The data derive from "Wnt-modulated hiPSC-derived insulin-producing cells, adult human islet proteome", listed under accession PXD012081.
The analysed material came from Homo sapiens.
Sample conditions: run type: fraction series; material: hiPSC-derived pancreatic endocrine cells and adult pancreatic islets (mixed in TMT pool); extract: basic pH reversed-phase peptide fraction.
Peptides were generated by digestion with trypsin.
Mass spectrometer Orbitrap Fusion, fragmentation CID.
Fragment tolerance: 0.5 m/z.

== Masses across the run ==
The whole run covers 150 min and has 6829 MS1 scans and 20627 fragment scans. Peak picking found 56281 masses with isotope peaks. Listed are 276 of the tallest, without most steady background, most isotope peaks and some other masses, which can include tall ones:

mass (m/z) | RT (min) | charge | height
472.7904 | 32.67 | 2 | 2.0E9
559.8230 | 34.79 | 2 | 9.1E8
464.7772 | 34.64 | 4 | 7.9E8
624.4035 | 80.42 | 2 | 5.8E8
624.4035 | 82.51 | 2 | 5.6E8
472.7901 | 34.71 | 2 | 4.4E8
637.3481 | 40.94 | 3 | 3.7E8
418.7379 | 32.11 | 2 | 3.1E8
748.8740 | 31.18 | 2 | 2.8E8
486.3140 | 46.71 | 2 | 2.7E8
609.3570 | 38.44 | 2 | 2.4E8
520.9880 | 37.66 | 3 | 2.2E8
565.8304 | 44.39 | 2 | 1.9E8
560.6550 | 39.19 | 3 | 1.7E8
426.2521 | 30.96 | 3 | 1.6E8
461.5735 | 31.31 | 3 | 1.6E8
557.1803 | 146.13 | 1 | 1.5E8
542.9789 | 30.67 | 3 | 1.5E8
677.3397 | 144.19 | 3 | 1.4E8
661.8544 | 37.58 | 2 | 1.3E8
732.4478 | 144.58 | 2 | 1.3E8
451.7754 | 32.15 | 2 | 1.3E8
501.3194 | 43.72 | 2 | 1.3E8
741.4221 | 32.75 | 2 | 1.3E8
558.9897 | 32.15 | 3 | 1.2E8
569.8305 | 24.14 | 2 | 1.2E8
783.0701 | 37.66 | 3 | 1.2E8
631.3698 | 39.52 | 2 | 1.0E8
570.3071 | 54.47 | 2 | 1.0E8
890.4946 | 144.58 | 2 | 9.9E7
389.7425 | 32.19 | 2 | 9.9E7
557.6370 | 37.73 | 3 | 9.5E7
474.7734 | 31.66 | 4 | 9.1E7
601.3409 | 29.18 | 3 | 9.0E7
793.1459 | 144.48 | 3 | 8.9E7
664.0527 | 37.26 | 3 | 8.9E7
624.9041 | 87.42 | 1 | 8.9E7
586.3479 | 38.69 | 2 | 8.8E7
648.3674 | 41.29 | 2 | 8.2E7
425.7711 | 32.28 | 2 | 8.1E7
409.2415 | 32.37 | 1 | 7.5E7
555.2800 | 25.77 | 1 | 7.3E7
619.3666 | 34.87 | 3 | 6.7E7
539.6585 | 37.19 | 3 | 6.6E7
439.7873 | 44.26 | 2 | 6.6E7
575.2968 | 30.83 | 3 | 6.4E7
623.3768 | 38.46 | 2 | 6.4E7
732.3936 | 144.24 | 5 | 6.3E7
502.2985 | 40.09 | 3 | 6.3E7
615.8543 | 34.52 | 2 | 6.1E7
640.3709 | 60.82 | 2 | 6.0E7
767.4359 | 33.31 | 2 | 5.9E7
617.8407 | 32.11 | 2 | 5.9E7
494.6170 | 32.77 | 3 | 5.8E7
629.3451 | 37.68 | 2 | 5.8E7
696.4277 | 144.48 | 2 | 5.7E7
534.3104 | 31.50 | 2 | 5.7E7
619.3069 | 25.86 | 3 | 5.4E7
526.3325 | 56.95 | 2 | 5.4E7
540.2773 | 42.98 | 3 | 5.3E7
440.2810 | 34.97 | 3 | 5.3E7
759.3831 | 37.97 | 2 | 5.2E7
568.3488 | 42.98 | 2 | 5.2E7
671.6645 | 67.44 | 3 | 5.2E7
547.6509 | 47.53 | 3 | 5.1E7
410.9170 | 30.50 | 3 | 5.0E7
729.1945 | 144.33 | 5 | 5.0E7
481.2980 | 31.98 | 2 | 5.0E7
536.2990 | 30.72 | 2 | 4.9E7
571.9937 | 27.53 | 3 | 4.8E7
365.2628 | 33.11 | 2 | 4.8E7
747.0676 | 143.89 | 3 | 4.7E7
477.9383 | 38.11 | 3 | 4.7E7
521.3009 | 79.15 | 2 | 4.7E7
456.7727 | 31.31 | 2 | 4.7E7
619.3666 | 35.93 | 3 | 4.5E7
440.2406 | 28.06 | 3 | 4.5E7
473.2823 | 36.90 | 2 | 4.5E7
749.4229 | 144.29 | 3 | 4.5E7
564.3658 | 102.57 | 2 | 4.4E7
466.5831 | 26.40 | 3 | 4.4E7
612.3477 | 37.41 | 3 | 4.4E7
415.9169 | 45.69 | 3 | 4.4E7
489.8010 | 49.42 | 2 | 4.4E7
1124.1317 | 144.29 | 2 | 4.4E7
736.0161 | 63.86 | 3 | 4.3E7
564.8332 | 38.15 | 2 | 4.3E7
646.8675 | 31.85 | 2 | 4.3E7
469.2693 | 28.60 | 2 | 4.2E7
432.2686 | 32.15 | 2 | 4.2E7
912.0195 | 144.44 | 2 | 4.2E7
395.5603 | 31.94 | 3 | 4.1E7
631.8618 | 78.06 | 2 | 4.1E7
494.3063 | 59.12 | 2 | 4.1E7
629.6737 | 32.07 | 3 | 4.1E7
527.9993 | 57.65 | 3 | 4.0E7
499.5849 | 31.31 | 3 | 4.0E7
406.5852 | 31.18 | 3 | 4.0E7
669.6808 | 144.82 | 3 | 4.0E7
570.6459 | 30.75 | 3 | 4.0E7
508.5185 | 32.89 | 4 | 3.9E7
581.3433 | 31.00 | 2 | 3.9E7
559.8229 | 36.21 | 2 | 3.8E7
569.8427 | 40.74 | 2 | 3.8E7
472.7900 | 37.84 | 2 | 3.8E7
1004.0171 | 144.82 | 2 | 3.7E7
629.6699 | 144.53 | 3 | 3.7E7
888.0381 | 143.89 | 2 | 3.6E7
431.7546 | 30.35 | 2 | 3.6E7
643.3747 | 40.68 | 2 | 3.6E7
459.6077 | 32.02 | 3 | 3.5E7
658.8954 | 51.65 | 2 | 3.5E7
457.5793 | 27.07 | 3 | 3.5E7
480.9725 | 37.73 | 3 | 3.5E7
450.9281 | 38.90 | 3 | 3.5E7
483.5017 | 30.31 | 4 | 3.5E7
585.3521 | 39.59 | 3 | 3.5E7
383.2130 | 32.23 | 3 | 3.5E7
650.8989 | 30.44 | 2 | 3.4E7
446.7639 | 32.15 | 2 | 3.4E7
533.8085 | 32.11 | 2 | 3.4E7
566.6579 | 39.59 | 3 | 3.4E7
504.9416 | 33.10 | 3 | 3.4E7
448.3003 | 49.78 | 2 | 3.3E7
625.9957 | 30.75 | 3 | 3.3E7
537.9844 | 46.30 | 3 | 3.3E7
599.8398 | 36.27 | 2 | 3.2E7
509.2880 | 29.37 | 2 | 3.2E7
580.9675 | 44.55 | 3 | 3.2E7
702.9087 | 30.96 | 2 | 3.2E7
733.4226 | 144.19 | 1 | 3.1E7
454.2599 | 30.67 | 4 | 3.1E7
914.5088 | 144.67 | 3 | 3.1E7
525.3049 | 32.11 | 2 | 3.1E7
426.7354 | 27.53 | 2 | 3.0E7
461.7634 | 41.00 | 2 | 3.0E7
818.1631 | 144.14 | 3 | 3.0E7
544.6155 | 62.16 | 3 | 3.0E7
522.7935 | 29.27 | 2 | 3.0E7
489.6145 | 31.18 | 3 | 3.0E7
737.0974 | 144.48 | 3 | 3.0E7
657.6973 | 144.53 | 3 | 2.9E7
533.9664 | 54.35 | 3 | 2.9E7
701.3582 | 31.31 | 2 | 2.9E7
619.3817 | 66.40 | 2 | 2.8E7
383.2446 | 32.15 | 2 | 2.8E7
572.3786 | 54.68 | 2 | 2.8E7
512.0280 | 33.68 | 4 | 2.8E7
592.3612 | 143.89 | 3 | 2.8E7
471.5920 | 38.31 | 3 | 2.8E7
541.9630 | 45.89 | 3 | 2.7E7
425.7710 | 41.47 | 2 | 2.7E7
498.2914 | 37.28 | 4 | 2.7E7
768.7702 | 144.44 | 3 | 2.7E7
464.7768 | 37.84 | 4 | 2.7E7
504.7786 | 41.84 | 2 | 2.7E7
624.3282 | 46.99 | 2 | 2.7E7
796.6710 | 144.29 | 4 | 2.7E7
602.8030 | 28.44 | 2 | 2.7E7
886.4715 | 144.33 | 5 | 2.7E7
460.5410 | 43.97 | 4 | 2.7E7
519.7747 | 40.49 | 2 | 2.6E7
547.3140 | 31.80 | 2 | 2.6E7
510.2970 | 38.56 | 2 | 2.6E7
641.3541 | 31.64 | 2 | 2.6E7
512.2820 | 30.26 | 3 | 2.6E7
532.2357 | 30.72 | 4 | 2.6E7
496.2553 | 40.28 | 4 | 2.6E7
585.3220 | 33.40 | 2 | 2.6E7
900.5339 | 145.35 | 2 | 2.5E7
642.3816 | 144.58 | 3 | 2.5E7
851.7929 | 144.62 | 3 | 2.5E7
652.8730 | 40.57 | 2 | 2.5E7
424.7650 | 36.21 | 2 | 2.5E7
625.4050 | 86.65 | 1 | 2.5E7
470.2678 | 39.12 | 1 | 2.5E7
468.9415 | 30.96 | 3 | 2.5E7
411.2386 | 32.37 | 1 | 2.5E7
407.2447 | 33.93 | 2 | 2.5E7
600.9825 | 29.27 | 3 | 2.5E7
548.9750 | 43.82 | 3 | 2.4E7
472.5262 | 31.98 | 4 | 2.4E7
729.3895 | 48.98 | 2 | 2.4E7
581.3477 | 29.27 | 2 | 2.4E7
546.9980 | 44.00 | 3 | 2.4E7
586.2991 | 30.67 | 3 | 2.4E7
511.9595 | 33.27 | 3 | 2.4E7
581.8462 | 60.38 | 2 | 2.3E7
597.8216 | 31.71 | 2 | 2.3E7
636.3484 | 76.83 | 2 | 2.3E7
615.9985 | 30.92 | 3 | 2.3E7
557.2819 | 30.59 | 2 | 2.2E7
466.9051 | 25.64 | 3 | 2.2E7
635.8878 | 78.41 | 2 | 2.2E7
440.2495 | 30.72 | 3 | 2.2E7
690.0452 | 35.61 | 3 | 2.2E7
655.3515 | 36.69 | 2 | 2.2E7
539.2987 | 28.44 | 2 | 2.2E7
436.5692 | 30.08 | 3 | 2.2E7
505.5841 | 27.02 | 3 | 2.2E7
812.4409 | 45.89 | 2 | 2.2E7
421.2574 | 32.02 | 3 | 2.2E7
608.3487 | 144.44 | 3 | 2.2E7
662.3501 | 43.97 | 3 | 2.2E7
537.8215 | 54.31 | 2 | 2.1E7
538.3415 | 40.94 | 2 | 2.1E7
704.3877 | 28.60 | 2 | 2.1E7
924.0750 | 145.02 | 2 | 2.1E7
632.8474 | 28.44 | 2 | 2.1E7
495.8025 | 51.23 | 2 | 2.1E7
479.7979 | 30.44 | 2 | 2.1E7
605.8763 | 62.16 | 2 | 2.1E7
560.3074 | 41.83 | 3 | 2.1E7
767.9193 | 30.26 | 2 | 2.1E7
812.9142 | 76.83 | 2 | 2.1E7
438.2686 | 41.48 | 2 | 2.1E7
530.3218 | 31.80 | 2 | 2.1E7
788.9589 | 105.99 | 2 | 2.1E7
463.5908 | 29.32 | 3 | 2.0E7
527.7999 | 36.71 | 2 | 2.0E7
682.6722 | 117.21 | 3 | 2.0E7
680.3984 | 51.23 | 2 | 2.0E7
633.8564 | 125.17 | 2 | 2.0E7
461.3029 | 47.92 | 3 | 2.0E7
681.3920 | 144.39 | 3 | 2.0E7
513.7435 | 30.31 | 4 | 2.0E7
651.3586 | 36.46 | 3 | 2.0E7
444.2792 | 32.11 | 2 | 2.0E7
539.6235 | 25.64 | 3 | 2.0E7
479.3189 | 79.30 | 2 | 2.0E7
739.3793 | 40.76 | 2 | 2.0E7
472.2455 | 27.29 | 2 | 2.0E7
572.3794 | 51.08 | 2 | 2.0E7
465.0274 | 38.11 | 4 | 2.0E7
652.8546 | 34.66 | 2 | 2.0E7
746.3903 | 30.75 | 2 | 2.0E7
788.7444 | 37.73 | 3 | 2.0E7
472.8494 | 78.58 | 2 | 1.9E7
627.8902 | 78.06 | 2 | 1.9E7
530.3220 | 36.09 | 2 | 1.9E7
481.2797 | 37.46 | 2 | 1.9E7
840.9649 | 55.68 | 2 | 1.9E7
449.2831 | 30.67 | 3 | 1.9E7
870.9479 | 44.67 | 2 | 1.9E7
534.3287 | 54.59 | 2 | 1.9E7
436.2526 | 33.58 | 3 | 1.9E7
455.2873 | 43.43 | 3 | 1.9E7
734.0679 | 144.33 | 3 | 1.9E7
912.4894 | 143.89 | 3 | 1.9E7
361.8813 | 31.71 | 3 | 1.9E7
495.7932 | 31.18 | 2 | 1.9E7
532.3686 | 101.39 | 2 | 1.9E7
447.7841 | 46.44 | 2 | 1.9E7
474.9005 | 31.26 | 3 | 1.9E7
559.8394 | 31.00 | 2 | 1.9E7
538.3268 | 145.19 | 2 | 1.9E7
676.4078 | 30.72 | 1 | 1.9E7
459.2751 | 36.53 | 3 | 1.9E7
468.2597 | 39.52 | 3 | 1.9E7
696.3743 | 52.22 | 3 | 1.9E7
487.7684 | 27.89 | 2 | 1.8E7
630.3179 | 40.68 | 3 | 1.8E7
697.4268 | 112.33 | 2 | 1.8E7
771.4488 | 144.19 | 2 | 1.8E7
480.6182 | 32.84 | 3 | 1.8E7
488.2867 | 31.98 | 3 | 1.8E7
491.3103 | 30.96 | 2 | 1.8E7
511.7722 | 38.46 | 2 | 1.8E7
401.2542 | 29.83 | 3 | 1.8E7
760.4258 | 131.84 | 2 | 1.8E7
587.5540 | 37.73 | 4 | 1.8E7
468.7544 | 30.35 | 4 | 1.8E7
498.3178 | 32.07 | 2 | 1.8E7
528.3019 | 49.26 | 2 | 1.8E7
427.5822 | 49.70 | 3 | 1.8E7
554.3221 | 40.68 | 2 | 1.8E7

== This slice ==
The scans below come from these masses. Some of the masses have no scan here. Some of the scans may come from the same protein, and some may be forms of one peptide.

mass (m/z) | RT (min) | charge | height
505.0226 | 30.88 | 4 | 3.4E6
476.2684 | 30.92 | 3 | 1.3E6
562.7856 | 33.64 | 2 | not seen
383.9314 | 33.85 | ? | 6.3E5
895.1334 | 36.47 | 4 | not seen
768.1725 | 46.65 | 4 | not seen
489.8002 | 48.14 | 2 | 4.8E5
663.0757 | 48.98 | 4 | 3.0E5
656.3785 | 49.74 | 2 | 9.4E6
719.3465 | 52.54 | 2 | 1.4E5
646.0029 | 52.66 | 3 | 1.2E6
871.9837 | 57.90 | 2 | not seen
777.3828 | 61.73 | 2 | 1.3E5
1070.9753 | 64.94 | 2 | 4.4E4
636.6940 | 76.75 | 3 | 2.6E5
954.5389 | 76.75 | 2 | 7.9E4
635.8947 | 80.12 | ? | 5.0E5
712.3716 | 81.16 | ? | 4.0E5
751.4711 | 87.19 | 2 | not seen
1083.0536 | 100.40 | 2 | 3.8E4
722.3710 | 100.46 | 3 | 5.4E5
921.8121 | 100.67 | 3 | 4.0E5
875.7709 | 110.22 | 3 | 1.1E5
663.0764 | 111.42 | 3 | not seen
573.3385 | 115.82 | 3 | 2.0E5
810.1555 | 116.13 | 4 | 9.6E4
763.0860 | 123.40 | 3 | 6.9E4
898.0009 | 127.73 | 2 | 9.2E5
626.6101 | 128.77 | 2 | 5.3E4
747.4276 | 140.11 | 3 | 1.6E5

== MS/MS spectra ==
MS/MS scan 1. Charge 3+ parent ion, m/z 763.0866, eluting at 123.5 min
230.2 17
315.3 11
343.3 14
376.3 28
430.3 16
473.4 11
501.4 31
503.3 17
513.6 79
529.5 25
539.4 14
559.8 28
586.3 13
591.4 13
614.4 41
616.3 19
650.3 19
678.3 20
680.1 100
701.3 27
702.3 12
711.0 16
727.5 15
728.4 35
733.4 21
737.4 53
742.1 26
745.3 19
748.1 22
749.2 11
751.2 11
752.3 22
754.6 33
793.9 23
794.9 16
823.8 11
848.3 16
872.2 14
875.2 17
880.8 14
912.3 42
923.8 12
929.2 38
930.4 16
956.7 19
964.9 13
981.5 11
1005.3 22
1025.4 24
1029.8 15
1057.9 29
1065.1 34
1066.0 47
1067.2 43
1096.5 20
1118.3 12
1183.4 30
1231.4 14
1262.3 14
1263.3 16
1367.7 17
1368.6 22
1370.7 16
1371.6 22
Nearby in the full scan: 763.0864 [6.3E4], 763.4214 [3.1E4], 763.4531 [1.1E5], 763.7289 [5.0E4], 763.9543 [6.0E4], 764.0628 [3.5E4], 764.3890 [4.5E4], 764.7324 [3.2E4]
Proposed peptide: (tmt)-ENIDIDAFDK(tmt)EYK(tmt) (confidence 99%)
Protein: C-myc promoter-binding protein (DENND4A, Q7Z401)
Annotated peaks: 376.3 (y1) | 539.4 (y2) | 1025.4 (y4) | 513.6 (y4(2+)) | 680.1 (y7(2+)) | 737.4 (y8(2+)) | 793.9 (y9(2+)) | 964.9 (y12(2+)) | 586.3 (b3) | 701.3 (b4) | 929.2 (b6) | 875.2 (b11(2+)) | 650.3 (y3-H2O) | 728.4 (y8-H2O(2+)) | 956.7 (b12(2+) or y12-NH3(2+)) | 702.3 (b4 iso1) | 930.4 (b6 iso1)

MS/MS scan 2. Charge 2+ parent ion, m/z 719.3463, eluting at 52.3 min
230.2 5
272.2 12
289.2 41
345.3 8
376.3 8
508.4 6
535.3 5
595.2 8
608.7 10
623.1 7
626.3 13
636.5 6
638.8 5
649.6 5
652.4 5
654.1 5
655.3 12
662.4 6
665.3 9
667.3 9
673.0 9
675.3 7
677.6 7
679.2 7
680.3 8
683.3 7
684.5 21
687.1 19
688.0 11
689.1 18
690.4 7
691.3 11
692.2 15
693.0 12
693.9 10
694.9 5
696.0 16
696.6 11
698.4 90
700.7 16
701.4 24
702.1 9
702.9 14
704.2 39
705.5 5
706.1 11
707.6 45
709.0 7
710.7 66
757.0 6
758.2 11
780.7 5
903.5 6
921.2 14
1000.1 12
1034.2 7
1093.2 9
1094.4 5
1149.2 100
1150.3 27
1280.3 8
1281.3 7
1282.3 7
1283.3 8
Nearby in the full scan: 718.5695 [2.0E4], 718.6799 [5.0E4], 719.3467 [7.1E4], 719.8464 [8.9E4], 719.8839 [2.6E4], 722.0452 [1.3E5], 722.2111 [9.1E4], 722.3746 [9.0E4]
Proposed peptide: (tmt)-DYSYYLDNR (confidence 98%)
Protein: DNA polymerase iota (POLI, Q9UNA4)
Annotated peaks: 289.2 (y2) | 680.3 (y5) | 1093.2 (y8) | 345.3 (b1) | 508.4 (b2) | 595.2 (b3) | 758.2 (b4) | 921.2 (b5) | 1149.2 (b7) | 903.5 (b5-H2O) | 710.7 (parent-H2O(2+)) | 1094.4 (y8 iso1) | 1150.3 (b7 iso1)

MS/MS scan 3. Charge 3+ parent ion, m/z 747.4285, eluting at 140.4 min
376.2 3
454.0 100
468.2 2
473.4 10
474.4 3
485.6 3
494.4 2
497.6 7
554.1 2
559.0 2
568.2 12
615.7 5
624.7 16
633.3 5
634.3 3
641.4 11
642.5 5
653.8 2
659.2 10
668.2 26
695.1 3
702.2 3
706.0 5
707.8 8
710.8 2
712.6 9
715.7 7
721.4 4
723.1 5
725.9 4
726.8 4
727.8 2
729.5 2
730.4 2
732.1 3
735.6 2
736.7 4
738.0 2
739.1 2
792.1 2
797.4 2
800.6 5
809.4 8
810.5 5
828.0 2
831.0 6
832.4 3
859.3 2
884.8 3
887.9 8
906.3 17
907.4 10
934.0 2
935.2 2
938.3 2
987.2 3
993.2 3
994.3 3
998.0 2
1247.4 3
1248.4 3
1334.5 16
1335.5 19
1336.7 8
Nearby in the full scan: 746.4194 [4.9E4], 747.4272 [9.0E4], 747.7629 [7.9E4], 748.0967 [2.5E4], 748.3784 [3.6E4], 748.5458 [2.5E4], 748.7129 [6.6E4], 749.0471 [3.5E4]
Proposed peptide: (tmt)-QSSTPGSLFLSPPAPAPK(tmt) (confidence 99%)
Protein: Serine/threonine-protein kinase WNK1 (WNK1, Q9H4A3)
Annotated peaks: 376.2 (y1) | 473.4 (y2) | 641.4 (y4) | 712.6 (y5) | 809.4 (y6) | 906.3 (y7) | 454.0 (y7(2+)) | 633.3 (b4) | 730.4 (b5) | 568.2 (b9(2+)) | 624.7 (b10(2+)) | 1334.5 (b11) | 668.2 (b11(2+)) | 800.6 (b14(2+)) | 707.8 (b12-H2O(2+) or b12-NH3(2+)) | 474.4 (y2 iso1) | 634.3 (b4 iso1) | 642.5 (y4 iso1) | 810.5 (y6 iso1) | 907.4 (y7 iso1)

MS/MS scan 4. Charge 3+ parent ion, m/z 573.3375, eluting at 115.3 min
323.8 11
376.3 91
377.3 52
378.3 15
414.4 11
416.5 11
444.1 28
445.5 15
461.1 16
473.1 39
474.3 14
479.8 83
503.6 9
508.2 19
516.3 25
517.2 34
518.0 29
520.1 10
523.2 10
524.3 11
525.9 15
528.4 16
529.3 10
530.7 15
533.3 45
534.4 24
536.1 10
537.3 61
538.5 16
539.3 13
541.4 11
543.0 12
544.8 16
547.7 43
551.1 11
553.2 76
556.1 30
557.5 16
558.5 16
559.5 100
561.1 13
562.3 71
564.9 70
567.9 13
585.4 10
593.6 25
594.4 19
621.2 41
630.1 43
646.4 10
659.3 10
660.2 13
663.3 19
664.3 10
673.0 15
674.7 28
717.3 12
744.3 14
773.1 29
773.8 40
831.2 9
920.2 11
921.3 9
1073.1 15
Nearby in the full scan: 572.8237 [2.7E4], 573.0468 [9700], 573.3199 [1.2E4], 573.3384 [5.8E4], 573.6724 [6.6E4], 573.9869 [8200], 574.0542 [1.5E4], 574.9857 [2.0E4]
Proposed peptide: (tmt)-FPGQ(deam)LNADLRK(tmt) (confidence 70%); alternatively (tmt)-FPGQLNADLR(cit)K(tmt) (confidence 20%); alternatively (tmt)-FPGQLN(deam)ADLRK(tmt) (confidence 5%)
The fragments leave the site open.
Protein: Tubulin beta-2A chain (TUBB2A, Q13885) (or a close relative)
Annotated peaks (top candidate): 376.3 (y1) | 416.5 (y5(2+)) | 473.1 (y6(2+)) | 474.3 (b2) | 660.2 (b4) | 479.8 (b7(2+)) | 537.3 (b8(2+)) | 528.4 (b8-H2O(2+))

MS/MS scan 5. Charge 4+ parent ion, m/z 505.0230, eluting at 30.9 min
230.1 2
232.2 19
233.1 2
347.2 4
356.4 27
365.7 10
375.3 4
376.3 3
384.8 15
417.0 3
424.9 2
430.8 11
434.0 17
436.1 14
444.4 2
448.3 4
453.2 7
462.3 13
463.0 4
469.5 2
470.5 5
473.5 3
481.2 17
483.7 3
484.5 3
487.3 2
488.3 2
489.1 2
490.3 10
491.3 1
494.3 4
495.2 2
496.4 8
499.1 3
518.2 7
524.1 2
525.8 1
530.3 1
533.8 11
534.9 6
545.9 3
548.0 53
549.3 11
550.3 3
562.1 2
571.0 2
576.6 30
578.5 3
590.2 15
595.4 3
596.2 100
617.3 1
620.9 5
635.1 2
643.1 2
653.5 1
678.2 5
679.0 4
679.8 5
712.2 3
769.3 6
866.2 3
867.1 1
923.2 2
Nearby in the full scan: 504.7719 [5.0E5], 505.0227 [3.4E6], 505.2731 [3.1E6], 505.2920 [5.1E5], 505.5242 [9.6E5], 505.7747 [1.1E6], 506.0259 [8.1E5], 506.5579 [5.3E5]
Proposed peptide: (tmt)-K(tmt)IC(cam)PHGPGYTTDGR (confidence 99%)
Protein: Fibrillin-2 (FBN2, P35556)
Annotated peaks: 232.2 (y2) | 347.2 (y3) | 448.3 (y4) | 549.3 (y5) | 769.3 (y7) | 434.0 (y8(2+)) | 462.3 (y9(2+)) | 430.8 (b3(2+)) | 548.0 (b5(2+)) | 576.6 (b6(2+)) | 436.1 (b8(3+)) | 490.3 (b9(3+)) | 596.2 (b12(3+)) | 550.3 (y5 iso1)

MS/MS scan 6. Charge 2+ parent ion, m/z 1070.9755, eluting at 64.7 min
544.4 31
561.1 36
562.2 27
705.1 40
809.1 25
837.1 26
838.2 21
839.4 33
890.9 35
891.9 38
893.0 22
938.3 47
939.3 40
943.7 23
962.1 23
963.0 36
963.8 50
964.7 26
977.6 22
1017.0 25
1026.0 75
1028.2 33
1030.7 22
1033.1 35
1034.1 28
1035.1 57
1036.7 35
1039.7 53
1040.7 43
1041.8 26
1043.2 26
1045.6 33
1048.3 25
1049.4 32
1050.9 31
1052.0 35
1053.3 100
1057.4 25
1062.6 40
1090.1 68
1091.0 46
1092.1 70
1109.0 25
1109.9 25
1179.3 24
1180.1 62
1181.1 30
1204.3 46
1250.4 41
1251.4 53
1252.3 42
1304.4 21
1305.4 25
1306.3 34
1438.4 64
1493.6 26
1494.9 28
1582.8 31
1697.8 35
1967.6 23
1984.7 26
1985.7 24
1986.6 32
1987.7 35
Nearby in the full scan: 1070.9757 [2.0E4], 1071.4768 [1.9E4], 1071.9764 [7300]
Proposed peptide: (tmt)-SEC(cam)C(cam)ATLGAAWGSPC(cam)ER (confidence 99%)
Protein: Fibrillin-2 (FBN2, P35556) (or a close relative)
Annotated peaks: 561.1 (y4) | 705.1 (y6) | 962.1 (y8) | 1033.1 (y9) | 1090.1 (y10) | 1304.4 (y12) | 837.1 (b5) | 938.3 (b6) | 1179.3 (b9) | 1250.4 (b10) | 1493.6 (b12) | 809.1 (a5) | 1062.6 (parent-NH3(2+)) | 1034.1 (y9 iso1) | 1091.0 (y10 iso1)

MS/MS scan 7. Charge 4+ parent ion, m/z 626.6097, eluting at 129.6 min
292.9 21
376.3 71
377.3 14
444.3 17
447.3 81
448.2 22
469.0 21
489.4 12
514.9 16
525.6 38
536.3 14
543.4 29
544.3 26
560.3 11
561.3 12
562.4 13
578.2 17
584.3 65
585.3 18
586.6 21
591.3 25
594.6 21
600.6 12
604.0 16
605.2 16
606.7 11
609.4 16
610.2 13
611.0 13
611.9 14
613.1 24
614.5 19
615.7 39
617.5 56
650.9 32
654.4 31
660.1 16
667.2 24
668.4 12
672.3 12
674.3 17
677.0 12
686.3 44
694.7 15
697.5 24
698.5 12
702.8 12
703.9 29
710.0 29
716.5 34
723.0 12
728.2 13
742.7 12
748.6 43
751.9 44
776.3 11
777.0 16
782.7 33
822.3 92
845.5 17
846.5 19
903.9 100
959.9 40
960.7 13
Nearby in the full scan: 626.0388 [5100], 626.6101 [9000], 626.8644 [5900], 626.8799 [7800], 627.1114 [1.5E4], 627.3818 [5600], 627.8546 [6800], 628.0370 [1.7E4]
Proposed peptide: (tmt)-K(tmt)ISQLGYSC(cam)FYIHAK(tmt) as its M+1 isotope (confidence 99%)
Protein: Probable ATP-dependent RNA helicase DDX6 (DDX6, P26196)
Annotated peaks: 376.3 (y1) | 447.3 (y2) | 584.3 (y3) | 292.9 (y3(2+)) | 697.5 (y4) | 514.9 (b5(2+)) | 543.4 (b6(2+)) | 748.6 (b9(2+)) | 822.3 (b10(2+)) | 903.9 (b11(2+)) | 959.9 (b12(2+)) | 686.3 (b13(3+)) | 377.3 (y1 iso1) | 448.2 (y2 iso1) | 585.3 (y3 iso1) | 698.5 (y4 iso1)

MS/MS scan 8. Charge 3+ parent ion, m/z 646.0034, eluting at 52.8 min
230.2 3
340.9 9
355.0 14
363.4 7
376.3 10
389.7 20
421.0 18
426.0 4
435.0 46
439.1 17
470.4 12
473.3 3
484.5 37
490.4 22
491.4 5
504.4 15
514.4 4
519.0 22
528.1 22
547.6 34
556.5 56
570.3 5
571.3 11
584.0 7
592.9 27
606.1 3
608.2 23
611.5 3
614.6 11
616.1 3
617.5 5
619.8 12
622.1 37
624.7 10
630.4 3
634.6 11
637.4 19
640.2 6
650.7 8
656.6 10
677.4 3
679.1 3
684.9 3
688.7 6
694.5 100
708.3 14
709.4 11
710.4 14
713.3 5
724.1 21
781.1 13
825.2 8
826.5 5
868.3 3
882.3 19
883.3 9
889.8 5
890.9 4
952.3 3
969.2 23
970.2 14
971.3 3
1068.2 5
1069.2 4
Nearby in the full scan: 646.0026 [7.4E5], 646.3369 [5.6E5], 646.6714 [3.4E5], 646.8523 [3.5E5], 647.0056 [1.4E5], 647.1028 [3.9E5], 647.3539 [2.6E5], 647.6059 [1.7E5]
Proposed peptide: (tmt)-VGQGHC(cam)VSGMGFNK(tmt) (confidence 99%)
Protein: Fibrillin-2 (FBN2, P35556)
Annotated peaks: 376.3 (y1) | 490.4 (y2) | 637.4 (y3) | 694.5 (y4) | 825.2 (y5) | 882.3 (y6) | 614.6 (y9(2+)) | 514.4 (b3) | 571.3 (b4) | 708.3 (b5) | 355.0 (b5(2+)) | 868.3 (b6) | 435.0 (b6(2+)) | 484.5 (b7(2+)) | 528.1 (b8(2+)) | 556.5 (b9(2+)) | 622.1 (b10(2+)) | 724.1 (b12(2+)) | 781.1 (b13(2+)) | 473.3 (y2-NH3) | 677.4 (y4-NH3) | 519.0 (b8-H2O(2+)) | 640.2 (parent-H2O(3+)) | 491.4 (y2 iso1) | 883.3 (y6 iso1)

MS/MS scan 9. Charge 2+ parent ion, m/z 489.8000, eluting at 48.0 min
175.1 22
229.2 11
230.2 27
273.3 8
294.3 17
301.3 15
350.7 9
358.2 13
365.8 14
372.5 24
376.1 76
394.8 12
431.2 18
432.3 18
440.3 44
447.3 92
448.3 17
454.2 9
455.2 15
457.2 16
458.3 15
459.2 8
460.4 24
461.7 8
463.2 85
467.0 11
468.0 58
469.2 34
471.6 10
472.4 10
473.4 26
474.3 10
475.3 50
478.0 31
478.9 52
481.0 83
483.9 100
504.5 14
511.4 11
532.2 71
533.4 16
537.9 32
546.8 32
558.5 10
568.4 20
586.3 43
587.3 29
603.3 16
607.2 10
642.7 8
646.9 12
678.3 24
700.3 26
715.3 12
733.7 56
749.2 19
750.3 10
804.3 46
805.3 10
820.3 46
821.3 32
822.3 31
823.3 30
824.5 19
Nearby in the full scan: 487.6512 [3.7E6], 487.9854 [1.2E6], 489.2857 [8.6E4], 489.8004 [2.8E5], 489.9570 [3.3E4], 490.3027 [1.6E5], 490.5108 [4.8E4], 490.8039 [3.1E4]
Proposed peptide: (tmt)-AALTFAR (confidence 95%)
Protein: Cationic amino acid transporter 2 (SLC7A2, P52569)
Annotated peaks: 175.1 (y1) | 607.2 (y5) | 678.3 (y6) | 301.3 (b1) | 586.3 (b4) | 804.3 (b6) | 568.4 (b4-H2O) | 715.3 (b5-H2O) | 273.3 (a1) | 457.2 (a3) | 481.0 (parent-H2O(2+)) | 805.3 (b6 iso1)

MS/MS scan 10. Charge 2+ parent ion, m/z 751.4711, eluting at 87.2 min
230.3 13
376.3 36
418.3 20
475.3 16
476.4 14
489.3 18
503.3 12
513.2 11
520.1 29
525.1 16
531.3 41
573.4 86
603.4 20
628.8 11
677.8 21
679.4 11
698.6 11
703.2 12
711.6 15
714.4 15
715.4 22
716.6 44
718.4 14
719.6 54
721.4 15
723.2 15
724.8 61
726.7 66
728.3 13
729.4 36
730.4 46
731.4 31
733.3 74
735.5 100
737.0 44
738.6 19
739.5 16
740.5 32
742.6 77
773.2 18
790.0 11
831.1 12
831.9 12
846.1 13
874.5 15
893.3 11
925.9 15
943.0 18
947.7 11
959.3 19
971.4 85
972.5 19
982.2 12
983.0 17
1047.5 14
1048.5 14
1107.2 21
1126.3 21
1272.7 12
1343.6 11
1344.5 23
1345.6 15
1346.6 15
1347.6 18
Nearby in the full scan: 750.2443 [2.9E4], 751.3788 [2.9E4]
Proposed peptide: (tmt)-STLPTGIQVK(tmt) (confidence 99%)
Protein: Protocadherin Fat 1 (FAT1, Q14517)
Annotated peaks: 376.3 (y1) | 475.3 (y2) | 603.4 (y3) | 716.6 (y4) | 874.5 (y6) | 418.3 (b2) | 531.3 (b3) | 729.4 (b5) | 503.3 (a3) | 742.6 (parent-H2O(2+))

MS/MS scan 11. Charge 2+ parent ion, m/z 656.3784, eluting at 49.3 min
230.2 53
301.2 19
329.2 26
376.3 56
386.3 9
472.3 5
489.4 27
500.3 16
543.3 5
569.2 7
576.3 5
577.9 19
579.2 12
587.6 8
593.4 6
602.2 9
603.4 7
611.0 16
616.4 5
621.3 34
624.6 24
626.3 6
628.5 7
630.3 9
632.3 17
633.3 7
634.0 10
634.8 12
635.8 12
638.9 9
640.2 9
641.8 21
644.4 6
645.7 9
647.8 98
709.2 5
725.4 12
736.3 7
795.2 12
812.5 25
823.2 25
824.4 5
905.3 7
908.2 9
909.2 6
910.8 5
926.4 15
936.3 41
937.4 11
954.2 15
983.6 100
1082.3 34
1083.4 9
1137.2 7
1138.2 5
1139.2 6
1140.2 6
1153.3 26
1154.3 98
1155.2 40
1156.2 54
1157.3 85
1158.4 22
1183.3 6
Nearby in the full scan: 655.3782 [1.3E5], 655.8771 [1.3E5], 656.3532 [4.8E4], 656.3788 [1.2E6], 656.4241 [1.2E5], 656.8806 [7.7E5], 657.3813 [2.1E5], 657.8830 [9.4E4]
Proposed peptide: (tmt)-VGNC(cam)YLK(tmt) (confidence 90%)
Protein: Fibrillin-2 (FBN2, P35556)
Annotated peaks: 376.3 (y1) | 489.4 (y2) | 812.5 (y4) | 926.4 (y5) | 983.6 (y6) | 329.2 (b1) | 386.3 (b2) | 500.3 (b3) | 823.2 (b5) | 936.3 (b6) | 301.2 (a1) | 632.3 (a4) | 647.8 (parent-H2O(2+)) | 937.4 (b6 iso1)

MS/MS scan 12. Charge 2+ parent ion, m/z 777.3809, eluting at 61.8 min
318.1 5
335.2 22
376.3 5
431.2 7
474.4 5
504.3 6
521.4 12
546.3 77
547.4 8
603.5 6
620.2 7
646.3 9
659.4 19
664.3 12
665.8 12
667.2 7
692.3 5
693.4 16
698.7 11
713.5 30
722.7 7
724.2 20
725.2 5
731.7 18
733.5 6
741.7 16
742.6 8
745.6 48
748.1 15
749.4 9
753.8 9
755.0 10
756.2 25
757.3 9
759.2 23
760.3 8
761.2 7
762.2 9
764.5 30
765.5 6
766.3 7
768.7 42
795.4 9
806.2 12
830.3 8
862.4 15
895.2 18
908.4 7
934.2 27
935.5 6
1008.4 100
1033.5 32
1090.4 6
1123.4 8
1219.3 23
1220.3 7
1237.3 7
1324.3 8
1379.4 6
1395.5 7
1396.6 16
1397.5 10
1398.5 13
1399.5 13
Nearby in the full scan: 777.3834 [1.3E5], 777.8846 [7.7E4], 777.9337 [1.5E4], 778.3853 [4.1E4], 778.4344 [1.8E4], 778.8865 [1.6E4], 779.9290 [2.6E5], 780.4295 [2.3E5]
Proposed peptide: (tmt)-SNDIFQVGEC(cam)R (confidence 99%)
Protein: Serine/threonine-protein kinase MRCK gamma (CDC42BPG, Q6DT37)
Annotated peaks: 335.2 (y2) | 521.4 (y4) | 620.2 (y5) | 748.1 (y6) | 895.2 (y7) | 1008.4 (y8) | 1123.4 (y9) | 431.2 (b2) | 546.3 (b3) | 659.4 (b4) | 806.2 (b5) | 934.2 (b6) | 1033.5 (b7) | 1090.4 (b8) | 1379.4 (b10) | 318.1 (y2-NH3) | 504.3 (y4-NH3) | 1219.3 (b9 or y10-H2O) | 768.7 (parent-H2O(2+)) | 547.4 (b3 iso1)

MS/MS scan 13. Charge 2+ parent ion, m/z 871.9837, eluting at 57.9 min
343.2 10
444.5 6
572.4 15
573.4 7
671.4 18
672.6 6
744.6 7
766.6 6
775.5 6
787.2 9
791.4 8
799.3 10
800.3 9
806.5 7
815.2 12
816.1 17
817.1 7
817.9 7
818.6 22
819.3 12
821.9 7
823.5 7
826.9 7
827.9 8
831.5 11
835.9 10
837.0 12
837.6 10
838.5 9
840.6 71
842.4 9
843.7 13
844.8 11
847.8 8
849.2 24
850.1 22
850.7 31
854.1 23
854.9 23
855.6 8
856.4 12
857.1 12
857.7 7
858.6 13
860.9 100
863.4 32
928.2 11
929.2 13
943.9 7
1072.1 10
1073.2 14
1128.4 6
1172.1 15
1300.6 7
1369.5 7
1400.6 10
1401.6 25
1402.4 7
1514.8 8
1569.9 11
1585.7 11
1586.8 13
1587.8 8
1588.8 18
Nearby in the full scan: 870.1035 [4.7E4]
Proposed peptide: (tmt)-LTQVQEAQLQAER (confidence 90%)
Protein: Serine/threonine-protein kinase MRCK gamma (CDC42BPG, Q6DT37)
Annotated peaks: 815.2 (y7) | 1400.6 (y12) | 343.2 (b1) | 444.5 (b2) | 572.4 (b3) | 671.4 (b4) | 799.3 (b5) | 573.4 (b3 iso1)

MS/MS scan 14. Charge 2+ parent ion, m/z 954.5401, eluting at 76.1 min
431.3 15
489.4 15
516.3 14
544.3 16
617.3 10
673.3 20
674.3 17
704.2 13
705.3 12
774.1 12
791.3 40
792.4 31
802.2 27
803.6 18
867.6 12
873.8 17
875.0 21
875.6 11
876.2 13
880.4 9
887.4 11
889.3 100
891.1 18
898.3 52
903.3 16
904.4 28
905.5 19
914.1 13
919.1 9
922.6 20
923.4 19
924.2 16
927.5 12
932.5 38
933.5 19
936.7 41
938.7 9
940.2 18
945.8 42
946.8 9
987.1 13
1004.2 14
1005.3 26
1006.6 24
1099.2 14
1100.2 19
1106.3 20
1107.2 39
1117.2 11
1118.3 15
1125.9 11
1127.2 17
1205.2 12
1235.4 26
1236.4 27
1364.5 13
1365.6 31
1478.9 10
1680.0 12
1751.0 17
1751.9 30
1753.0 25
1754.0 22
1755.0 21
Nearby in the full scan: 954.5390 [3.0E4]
Proposed peptide: (tmt)-SNIEETTISSQK(tmt)I (confidence 99%)
Protein: Alpha-internexin (INA, Q16352)
Annotated peaks: 489.4 (y2) | 617.3 (y3) | 704.2 (y4) | 791.3 (y5) | 904.4 (y6) | 1005.3 (y7) | 1106.3 (y8) | 1235.4 (y9) | 1364.5 (y10) | 431.3 (b2) | 544.3 (b3) | 673.3 (b4) | 802.2 (b5) | 903.3 (b6) | 1004.2 (b7) | 889.3 (b12(2+)) | 887.4 (y6-NH3) | 516.3 (a3) | 774.1 (a5 or y5-NH3) | 945.8 (parent-H2O(2+)) | 905.5 (y6 iso1)

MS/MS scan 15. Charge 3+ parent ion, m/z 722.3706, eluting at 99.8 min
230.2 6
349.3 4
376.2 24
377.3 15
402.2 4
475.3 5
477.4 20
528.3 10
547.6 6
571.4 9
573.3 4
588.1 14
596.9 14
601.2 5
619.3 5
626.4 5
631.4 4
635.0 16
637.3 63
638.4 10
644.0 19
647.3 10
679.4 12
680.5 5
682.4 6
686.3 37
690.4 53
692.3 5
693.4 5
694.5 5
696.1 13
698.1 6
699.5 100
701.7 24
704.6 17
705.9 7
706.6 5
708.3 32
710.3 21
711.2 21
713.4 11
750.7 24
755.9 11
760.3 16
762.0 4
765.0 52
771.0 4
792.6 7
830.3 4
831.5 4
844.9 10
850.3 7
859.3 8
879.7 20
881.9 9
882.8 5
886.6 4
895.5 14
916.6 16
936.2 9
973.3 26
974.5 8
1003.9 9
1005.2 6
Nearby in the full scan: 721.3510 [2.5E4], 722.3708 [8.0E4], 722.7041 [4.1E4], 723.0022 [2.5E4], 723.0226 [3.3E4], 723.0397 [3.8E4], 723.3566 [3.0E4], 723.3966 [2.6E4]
Proposed peptide: (tmt)-DILQC(cam)NPDTEIC(cam)TK(tmt) (confidence 99%)
Protein: Kinase D-interacting substrate of 220 kDa (KIDINS220, Q9ULH0)
Annotated peaks: 376.2 (y1) | 477.4 (y2) | 637.3 (y3) | 750.7 (y4) | 879.7 (y5) | 596.9 (y8(2+)) | 571.4 (b3) | 699.5 (b4) | 859.3 (b5) | 644.0 (b9(2+)) | 708.3 (b10(2+)) | 765.0 (b11(2+)) | 844.9 (b12(2+)) | 895.5 (b13(2+)) | 619.3 (y3-H2O) | 682.4 (b4-NH3) | 635.0 (b9-H2O(2+)) | 755.9 (b11-H2O(2+)) | 886.6 (b13-H2O(2+)) | 638.4 (y3 iso1)

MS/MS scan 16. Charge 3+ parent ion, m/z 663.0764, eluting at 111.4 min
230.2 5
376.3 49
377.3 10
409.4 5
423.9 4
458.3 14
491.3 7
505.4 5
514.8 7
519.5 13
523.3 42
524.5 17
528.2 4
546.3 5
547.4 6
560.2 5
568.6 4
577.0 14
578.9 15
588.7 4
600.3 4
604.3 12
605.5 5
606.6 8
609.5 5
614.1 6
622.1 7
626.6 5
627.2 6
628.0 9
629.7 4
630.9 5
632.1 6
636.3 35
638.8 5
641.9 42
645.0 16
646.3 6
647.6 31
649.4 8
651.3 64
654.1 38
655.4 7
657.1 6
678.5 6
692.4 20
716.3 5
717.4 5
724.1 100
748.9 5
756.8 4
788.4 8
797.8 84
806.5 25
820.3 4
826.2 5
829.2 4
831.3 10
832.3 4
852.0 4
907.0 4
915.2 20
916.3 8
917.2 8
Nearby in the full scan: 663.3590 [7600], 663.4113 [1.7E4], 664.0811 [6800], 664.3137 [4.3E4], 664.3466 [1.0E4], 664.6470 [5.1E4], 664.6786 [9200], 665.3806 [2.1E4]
Proposed peptide: (tmt)-QK(tmt)AEIQNLLDK(tmt) (confidence 99%)
Protein: Coiled-coil domain-containing protein 186 (CCDC186, Q7Z3E2)
Annotated peaks: 376.3 (y1) | 491.3 (y2) | 604.3 (y3) | 717.4 (y4) | 831.3 (y5) | 915.2 (b4) | 458.3 (b4(2+)) | 514.8 (b5(2+)) | 578.9 (b6(2+)) | 636.3 (b7(2+)) | 692.4 (b8(2+)) | 748.9 (b9(2+)) | 628.0 (y9-H2O(2+)) | 806.5 (b10(2+) or y10-H2O(2+)) | 377.3 (y1 iso1) | 605.5 (y3 iso1) | 832.3 (y5 iso1) | 916.3 (b4 iso1)

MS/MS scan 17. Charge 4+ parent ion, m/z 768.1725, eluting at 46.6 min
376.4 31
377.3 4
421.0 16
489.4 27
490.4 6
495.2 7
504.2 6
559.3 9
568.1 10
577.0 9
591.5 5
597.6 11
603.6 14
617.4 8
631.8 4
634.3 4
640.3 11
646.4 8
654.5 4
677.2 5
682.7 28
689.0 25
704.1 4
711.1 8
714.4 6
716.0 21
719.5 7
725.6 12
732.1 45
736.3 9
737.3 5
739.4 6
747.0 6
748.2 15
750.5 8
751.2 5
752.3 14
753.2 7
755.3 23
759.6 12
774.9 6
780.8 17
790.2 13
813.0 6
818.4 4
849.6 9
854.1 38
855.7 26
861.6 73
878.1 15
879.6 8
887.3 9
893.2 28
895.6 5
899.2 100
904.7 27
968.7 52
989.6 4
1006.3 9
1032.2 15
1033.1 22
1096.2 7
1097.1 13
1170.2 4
Proposed peptide: (tmt)-GPVK(tmt)PTGGPGGGGTQTQQQM(ox)NQLK(tmt) (confidence 99%)
Protein: Probable ATP-dependent RNA helicase DDX6 (DDX6, P26196)
Annotated peaks: 376.4 (y1) | 489.4 (y2) | 617.4 (y3) | 421.0 (b4(2+)) | 577.0 (b8(2+)) | 711.1 (b12(2+)) | 739.4 (b13(2+)) | 790.2 (b14(2+)) | 904.7 (b16(2+)) | 968.7 (b17(2+)) | 1097.1 (b19(2+)) | 1170.2 (b20(2+)) | 861.6 (y5-NH3) | 989.6 (y6-NH3) | 568.1 (y7(2+) or b8-H2O(2+)) | 682.7 (b11(2+) or y9(2+)) | 854.1 (y13(2+) or b15(2+)) | 377.3 (y1 iso1) | 490.4 (y2 iso1)

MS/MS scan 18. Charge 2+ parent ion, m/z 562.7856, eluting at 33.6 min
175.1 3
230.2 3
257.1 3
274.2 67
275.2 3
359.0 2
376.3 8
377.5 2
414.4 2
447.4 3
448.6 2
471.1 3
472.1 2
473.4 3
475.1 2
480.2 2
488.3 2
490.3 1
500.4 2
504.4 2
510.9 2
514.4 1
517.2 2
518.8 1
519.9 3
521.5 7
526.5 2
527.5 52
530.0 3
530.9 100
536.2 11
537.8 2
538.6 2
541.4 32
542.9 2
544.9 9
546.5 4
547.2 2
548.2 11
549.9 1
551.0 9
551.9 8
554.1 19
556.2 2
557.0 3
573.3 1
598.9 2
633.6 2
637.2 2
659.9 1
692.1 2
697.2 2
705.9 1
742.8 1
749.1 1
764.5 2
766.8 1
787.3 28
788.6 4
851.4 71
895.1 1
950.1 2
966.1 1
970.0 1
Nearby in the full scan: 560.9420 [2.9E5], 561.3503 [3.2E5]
Proposed peptide: (tmt)-M(ox)MEVDVR (confidence 45%); alternatively (tmt)-MM(ox)EVDVR (confidence 40%)
The fragments leave the site open.
Protein: Sphingosine-1-phosphate lyase 1 (SGPL1, O95470)
Annotated peaks (top candidate): 175.1 (y1) | 274.2 (y2) | 637.2 (b3) | 851.4 (b5) | 257.1 (y2-NH3)

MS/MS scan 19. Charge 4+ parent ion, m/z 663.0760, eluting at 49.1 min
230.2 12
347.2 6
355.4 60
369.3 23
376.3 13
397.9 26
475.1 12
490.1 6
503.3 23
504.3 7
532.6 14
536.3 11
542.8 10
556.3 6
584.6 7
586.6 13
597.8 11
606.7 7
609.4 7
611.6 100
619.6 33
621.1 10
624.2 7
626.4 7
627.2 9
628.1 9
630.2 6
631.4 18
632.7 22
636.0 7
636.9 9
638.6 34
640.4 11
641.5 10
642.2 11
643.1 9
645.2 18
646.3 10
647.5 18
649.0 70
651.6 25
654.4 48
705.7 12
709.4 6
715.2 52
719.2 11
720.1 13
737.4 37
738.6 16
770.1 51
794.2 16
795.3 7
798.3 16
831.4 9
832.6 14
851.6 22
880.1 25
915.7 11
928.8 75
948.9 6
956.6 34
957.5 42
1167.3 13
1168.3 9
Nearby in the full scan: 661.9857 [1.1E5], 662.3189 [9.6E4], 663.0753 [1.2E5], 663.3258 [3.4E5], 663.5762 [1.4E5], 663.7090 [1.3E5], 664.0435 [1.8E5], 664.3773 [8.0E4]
Proposed peptide: (tmt)-IC(cam)PHGPGYTTDGRDIDEC(cam)K(tmt) (confidence 99%)
Protein: Fibrillin-2 (FBN2, P35556)
Annotated peaks: 376.3 (y1) | 536.3 (y2) | 611.6 (y8(2+)) | 770.1 (y11(2+)) | 851.6 (y12(2+)) | 880.1 (y13(2+)) | 928.8 (y14(2+)) | 619.6 (y14(3+)) | 956.6 (y15(2+)) | 638.6 (y15(3+)) | 503.3 (b2) | 737.4 (b4) | 369.3 (b4(2+)) | 794.2 (b5) | 397.9 (b5(2+)) | 556.3 (b8(2+)) | 606.7 (b9(2+)) | 715.2 (b11(2+)) | 586.6 (b14(3+)) | 624.2 (b15(3+)) | 597.8 (b9-H2O(2+)) | 709.4 (a4) | 705.7 (b11-H2O(2+) or b17(3+)) | 719.2 (y10(2+) or b4-H2O) | 504.3 (b2 iso1) | 795.3 (b5 iso1)

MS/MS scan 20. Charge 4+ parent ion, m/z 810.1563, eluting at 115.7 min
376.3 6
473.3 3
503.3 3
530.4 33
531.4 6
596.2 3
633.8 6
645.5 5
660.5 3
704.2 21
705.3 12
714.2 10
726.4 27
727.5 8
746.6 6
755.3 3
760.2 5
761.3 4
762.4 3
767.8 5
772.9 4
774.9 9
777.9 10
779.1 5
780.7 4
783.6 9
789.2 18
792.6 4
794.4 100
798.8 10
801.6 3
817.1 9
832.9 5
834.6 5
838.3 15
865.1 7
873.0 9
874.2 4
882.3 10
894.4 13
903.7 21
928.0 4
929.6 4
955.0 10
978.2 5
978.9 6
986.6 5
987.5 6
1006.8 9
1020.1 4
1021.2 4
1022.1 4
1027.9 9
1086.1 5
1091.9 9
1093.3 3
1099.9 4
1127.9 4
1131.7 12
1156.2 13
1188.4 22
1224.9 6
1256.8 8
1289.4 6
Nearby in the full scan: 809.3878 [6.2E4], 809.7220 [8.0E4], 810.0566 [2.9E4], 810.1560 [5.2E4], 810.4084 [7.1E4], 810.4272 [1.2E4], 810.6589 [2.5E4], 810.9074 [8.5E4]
Proposed peptide: (tmt)-M(ox)EQC(cam)YLK(tmt)WDEDEC(cam)IHPVPGK(tmt) (confidence 98%)
Protein: Fibrillin-2 (FBN2, P35556)
Annotated peaks: 376.3 (y1) | 530.4 (y3) | 726.4 (y5) | 794.4 (b4) | 929.6 (b10(2+)) | 1131.7 (b13(2+)) | 1188.4 (b14(2+)) | 1256.8 (b15(2+)) | 838.3 (b15(3+)) | 903.7 (b17(3+)) | 531.4 (y3 iso1) | 727.5 (y5 iso1)

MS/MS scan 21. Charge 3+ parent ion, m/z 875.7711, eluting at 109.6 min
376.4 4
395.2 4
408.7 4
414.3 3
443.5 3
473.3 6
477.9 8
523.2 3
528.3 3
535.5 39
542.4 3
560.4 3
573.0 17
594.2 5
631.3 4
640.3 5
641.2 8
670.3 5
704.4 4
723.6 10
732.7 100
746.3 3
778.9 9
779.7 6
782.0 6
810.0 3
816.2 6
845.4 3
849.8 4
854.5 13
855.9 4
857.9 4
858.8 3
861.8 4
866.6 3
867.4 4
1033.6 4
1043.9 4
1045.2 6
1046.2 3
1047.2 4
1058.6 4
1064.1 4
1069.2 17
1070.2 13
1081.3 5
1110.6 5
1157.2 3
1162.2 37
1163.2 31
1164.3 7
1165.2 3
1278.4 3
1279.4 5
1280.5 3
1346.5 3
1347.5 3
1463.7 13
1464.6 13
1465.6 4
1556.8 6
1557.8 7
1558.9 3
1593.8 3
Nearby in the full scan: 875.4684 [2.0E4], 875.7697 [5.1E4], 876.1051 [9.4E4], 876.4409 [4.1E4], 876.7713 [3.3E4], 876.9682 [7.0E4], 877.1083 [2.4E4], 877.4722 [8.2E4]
Proposed peptide: (tmt)-ALQNC(cam)C(cam)SVPSPLPPEDAGTGGLR (confidence 99%)
Protein: Phostensin (PPP1R18, Q6NYC8)
Annotated peaks: 746.3 (y8) | 1069.2 (y11) | 535.5 (y11(2+)) | 1279.4 (y13) | 640.3 (y13(2+)) | 1463.7 (y15) | 732.7 (y15(2+)) | 816.2 (b5) | 1162.2 (b8) | 1346.5 (b10) | 1556.8 (b12) | 778.9 (b12(2+)) | 1045.2 (b7-H2O) | 723.6 (y15-H2O(2+) or y15-NH3(2+)) | 1070.2 (y11 iso1) | 1163.2 (b8 iso1) | 1280.5 (y13 iso1) | 1464.6 (y15 iso1)

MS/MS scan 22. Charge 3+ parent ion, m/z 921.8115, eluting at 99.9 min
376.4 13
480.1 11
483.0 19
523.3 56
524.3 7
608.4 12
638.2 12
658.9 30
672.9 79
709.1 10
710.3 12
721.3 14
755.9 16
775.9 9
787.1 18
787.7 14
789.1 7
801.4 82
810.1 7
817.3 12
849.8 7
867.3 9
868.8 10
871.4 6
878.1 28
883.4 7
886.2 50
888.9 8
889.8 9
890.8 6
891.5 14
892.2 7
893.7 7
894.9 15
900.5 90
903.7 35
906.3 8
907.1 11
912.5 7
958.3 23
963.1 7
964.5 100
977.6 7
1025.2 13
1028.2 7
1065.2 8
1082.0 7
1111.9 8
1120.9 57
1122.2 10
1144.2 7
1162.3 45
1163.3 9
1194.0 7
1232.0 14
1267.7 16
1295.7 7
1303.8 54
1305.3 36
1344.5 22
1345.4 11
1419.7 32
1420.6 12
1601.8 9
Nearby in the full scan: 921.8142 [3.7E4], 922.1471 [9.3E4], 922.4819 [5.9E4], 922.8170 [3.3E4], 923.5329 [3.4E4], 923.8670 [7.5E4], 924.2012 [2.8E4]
Proposed peptide: (tmt)-AWNK(tmt)PC(cam)EPC(cam)PTPGTADFK(tmt) (confidence 99%)
Protein: Fibrillin-2 (FBN2, P35556)
Annotated peaks: 376.4 (y1) | 523.3 (y2) | 638.2 (y3) | 709.1 (y4) | 867.3 (y6) | 964.5 (y7) | 1162.3 (y9) | 1419.7 (y11) | 710.3 (y11(2+)) | 903.7 (y14(2+)) | 1082.0 (y15(2+)) | 1232.0 (y17(2+)) | 958.3 (b4) | 480.1 (b4(2+)) | 608.4 (b6(2+)) | 1344.5 (b7) | 672.9 (b7(2+)) | 721.3 (b8(2+)) | 1601.8 (b9) | 801.4 (b9(2+)) | 849.8 (b10(2+)) | 900.5 (b11(2+)) | 977.6 (b13(2+)) | 1028.2 (b14(2+)) | 1120.9 (b16(2+)) | 891.5 (b11-H2O(2+)) | 1111.9 (b16-H2O(2+)) | 524.3 (y2 iso1) | 1163.3 (y9 iso1) | 1345.4 (b7 iso1) | 1420.6 (y11 iso1)

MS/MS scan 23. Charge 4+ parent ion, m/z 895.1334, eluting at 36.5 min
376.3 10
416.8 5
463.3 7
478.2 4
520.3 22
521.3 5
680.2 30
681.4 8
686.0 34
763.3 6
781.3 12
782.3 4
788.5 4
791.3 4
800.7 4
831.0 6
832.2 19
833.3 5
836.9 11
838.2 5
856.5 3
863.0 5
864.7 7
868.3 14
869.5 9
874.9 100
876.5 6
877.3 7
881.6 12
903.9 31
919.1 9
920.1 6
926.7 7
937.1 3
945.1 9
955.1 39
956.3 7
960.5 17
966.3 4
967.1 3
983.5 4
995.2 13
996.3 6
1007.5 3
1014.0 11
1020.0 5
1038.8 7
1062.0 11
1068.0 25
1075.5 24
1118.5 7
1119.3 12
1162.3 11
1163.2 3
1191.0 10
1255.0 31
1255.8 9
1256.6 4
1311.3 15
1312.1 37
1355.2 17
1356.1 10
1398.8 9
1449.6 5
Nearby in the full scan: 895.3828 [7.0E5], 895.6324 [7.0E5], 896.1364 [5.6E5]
Proposed peptide: (tmt)-NSC(cam)GDGFC(cam)SRPNM(ox)C(cam)TC(cam)SSGQISSTC(cam)GSK(tmt) as its M+1 isotope (confidence 95%); alternatively (tmt)-NSC(cam)GDGFC(cam)SRP(ox)NMC(cam)TC(cam)SSGQISSTC(cam)GSK(tmt) as its M+1 isotope (confidence 5%)
The fragments leave the site open.
Protein: Fibrillin-2 (FBN2, P35556)
Annotated peaks (top candidate): 376.3 (y1) | 463.3 (y2) | 520.3 (y3) | 680.2 (y4) | 781.3 (y5) | 868.3 (y6) | 955.1 (y7) | 478.2 (y7(2+)) | 686.0 (b10(2+)) | 791.3 (b12(2+)) | 945.1 (b14(2+)) | 995.2 (b15(2+)) | 1075.5 (b16(2+)) | 1119.3 (b17(2+)) | 1162.3 (b18(2+)) | 1191.0 (b19(2+)) | 1255.0 (b20(2+)) | 1311.3 (b21(2+)) | 1355.2 (b22(2+)) | 1398.8 (b23(2+) or y23-H2O(2+)) | 521.3 (y3 iso1) | 681.4 (y4 iso1) | 782.3 (y5 iso1)

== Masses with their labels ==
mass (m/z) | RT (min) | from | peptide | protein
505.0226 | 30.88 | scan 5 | (tmt)-K(tmt)IC(cam)PHGPGYTTDGR | FBN2
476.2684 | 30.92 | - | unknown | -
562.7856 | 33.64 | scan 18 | (tmt)-M(ox)MEVDVR (site uncertain) | SGPL1
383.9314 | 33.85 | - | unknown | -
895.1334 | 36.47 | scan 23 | (tmt)-NSC(cam)GDGFC(cam)SRPNM(ox)C(cam)TC(cam)SSGQISSTC(cam)GSK(tmt) as its M+1 isotope (site uncertain) | FBN2
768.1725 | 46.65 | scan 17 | (tmt)-GPVK(tmt)PTGGPGGGGTQTQQQM(ox)NQLK(tmt) | DDX6
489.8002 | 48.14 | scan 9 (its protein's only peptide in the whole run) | (tmt)-AALTFAR | SLC7A2 (rests on one peptide)
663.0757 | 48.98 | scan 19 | (tmt)-IC(cam)PHGPGYTTDGRDIDEC(cam)K(tmt) | FBN2
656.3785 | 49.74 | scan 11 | (tmt)-VGNC(cam)YLK(tmt) | FBN2
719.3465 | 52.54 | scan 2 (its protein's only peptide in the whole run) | (tmt)-DYSYYLDNR | POLI (rests on one peptide)
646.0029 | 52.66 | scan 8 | (tmt)-VGQGHC(cam)VSGMGFNK(tmt) | FBN2
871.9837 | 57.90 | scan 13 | (tmt)-LTQVQEAQLQAER | CDC42BPG
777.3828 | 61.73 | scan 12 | (tmt)-SNDIFQVGEC(cam)R | CDC42BPG
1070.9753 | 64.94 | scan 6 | (tmt)-SEC(cam)C(cam)ATLGAAWGSPC(cam)ER | FBN2 (or a close relative)
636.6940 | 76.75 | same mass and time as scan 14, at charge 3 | (tmt)-SNIEETTISSQK(tmt)I | INA
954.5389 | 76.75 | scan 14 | (tmt)-SNIEETTISSQK(tmt)I | INA
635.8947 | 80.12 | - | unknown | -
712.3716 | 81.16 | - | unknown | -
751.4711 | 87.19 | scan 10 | (tmt)-STLPTGIQVK(tmt) | FAT1
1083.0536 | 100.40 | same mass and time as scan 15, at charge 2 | (tmt)-DILQC(cam)NPDTEIC(cam)TK(tmt) | KIDINS220
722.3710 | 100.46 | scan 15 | (tmt)-DILQC(cam)NPDTEIC(cam)TK(tmt) | KIDINS220
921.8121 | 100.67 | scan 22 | (tmt)-AWNK(tmt)PC(cam)EPC(cam)PTPGTADFK(tmt) | FBN2
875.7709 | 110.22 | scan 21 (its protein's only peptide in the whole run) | (tmt)-ALQNC(cam)C(cam)SVPSPLPPEDAGTGGLR | PPP1R18 (rests on one peptide)
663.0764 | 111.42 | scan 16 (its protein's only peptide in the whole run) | (tmt)-QK(tmt)AEIQNLLDK(tmt) | CCDC186 (rests on one peptide)
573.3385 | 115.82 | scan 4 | (tmt)-FPGQ(deam)LNADLRK(tmt) (site uncertain) | TUBB2A (or a close relative)
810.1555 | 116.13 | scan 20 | (tmt)-M(ox)EQC(cam)YLK(tmt)WDEDEC(cam)IHPVPGK(tmt) | FBN2
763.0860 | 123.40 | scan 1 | (tmt)-ENIDIDAFDK(tmt)EYK(tmt) | DENND4A
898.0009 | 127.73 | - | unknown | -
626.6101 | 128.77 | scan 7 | (tmt)-K(tmt)ISQLGYSC(cam)FYIHAK(tmt) as its M+1 isotope | DDX6
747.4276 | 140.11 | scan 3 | (tmt)-QSSTPGSLFLSPPAPAPK(tmt) | WNK1

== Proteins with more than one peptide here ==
- Scans 5, 6, 8, 11, 19, 20, 22 and 23: 8 peptides of Fibrillin-2 (FBN2, P35556). These scans cover residues 117-144, 918-934, 1000-1019, 1576-1582, 1771-1788, 2435-2454 and 2728-2741 of its 2912 residues. 1 of the peptides could also come from a close relative.
- Scans 7 and 17: 2 peptides of Probable ATP-dependent RNA helicase DDX6 (DDX6, P26196). These scans cover residues 23-46 and 353-367 of its 483 residues.
- Scans 12 and 13: 2 peptides of Serine/threonine-protein kinase MRCK gamma (CDC42BPG, Q6DT37). These scans cover residues 763-775 and 1121-1131 of its 1551 residues.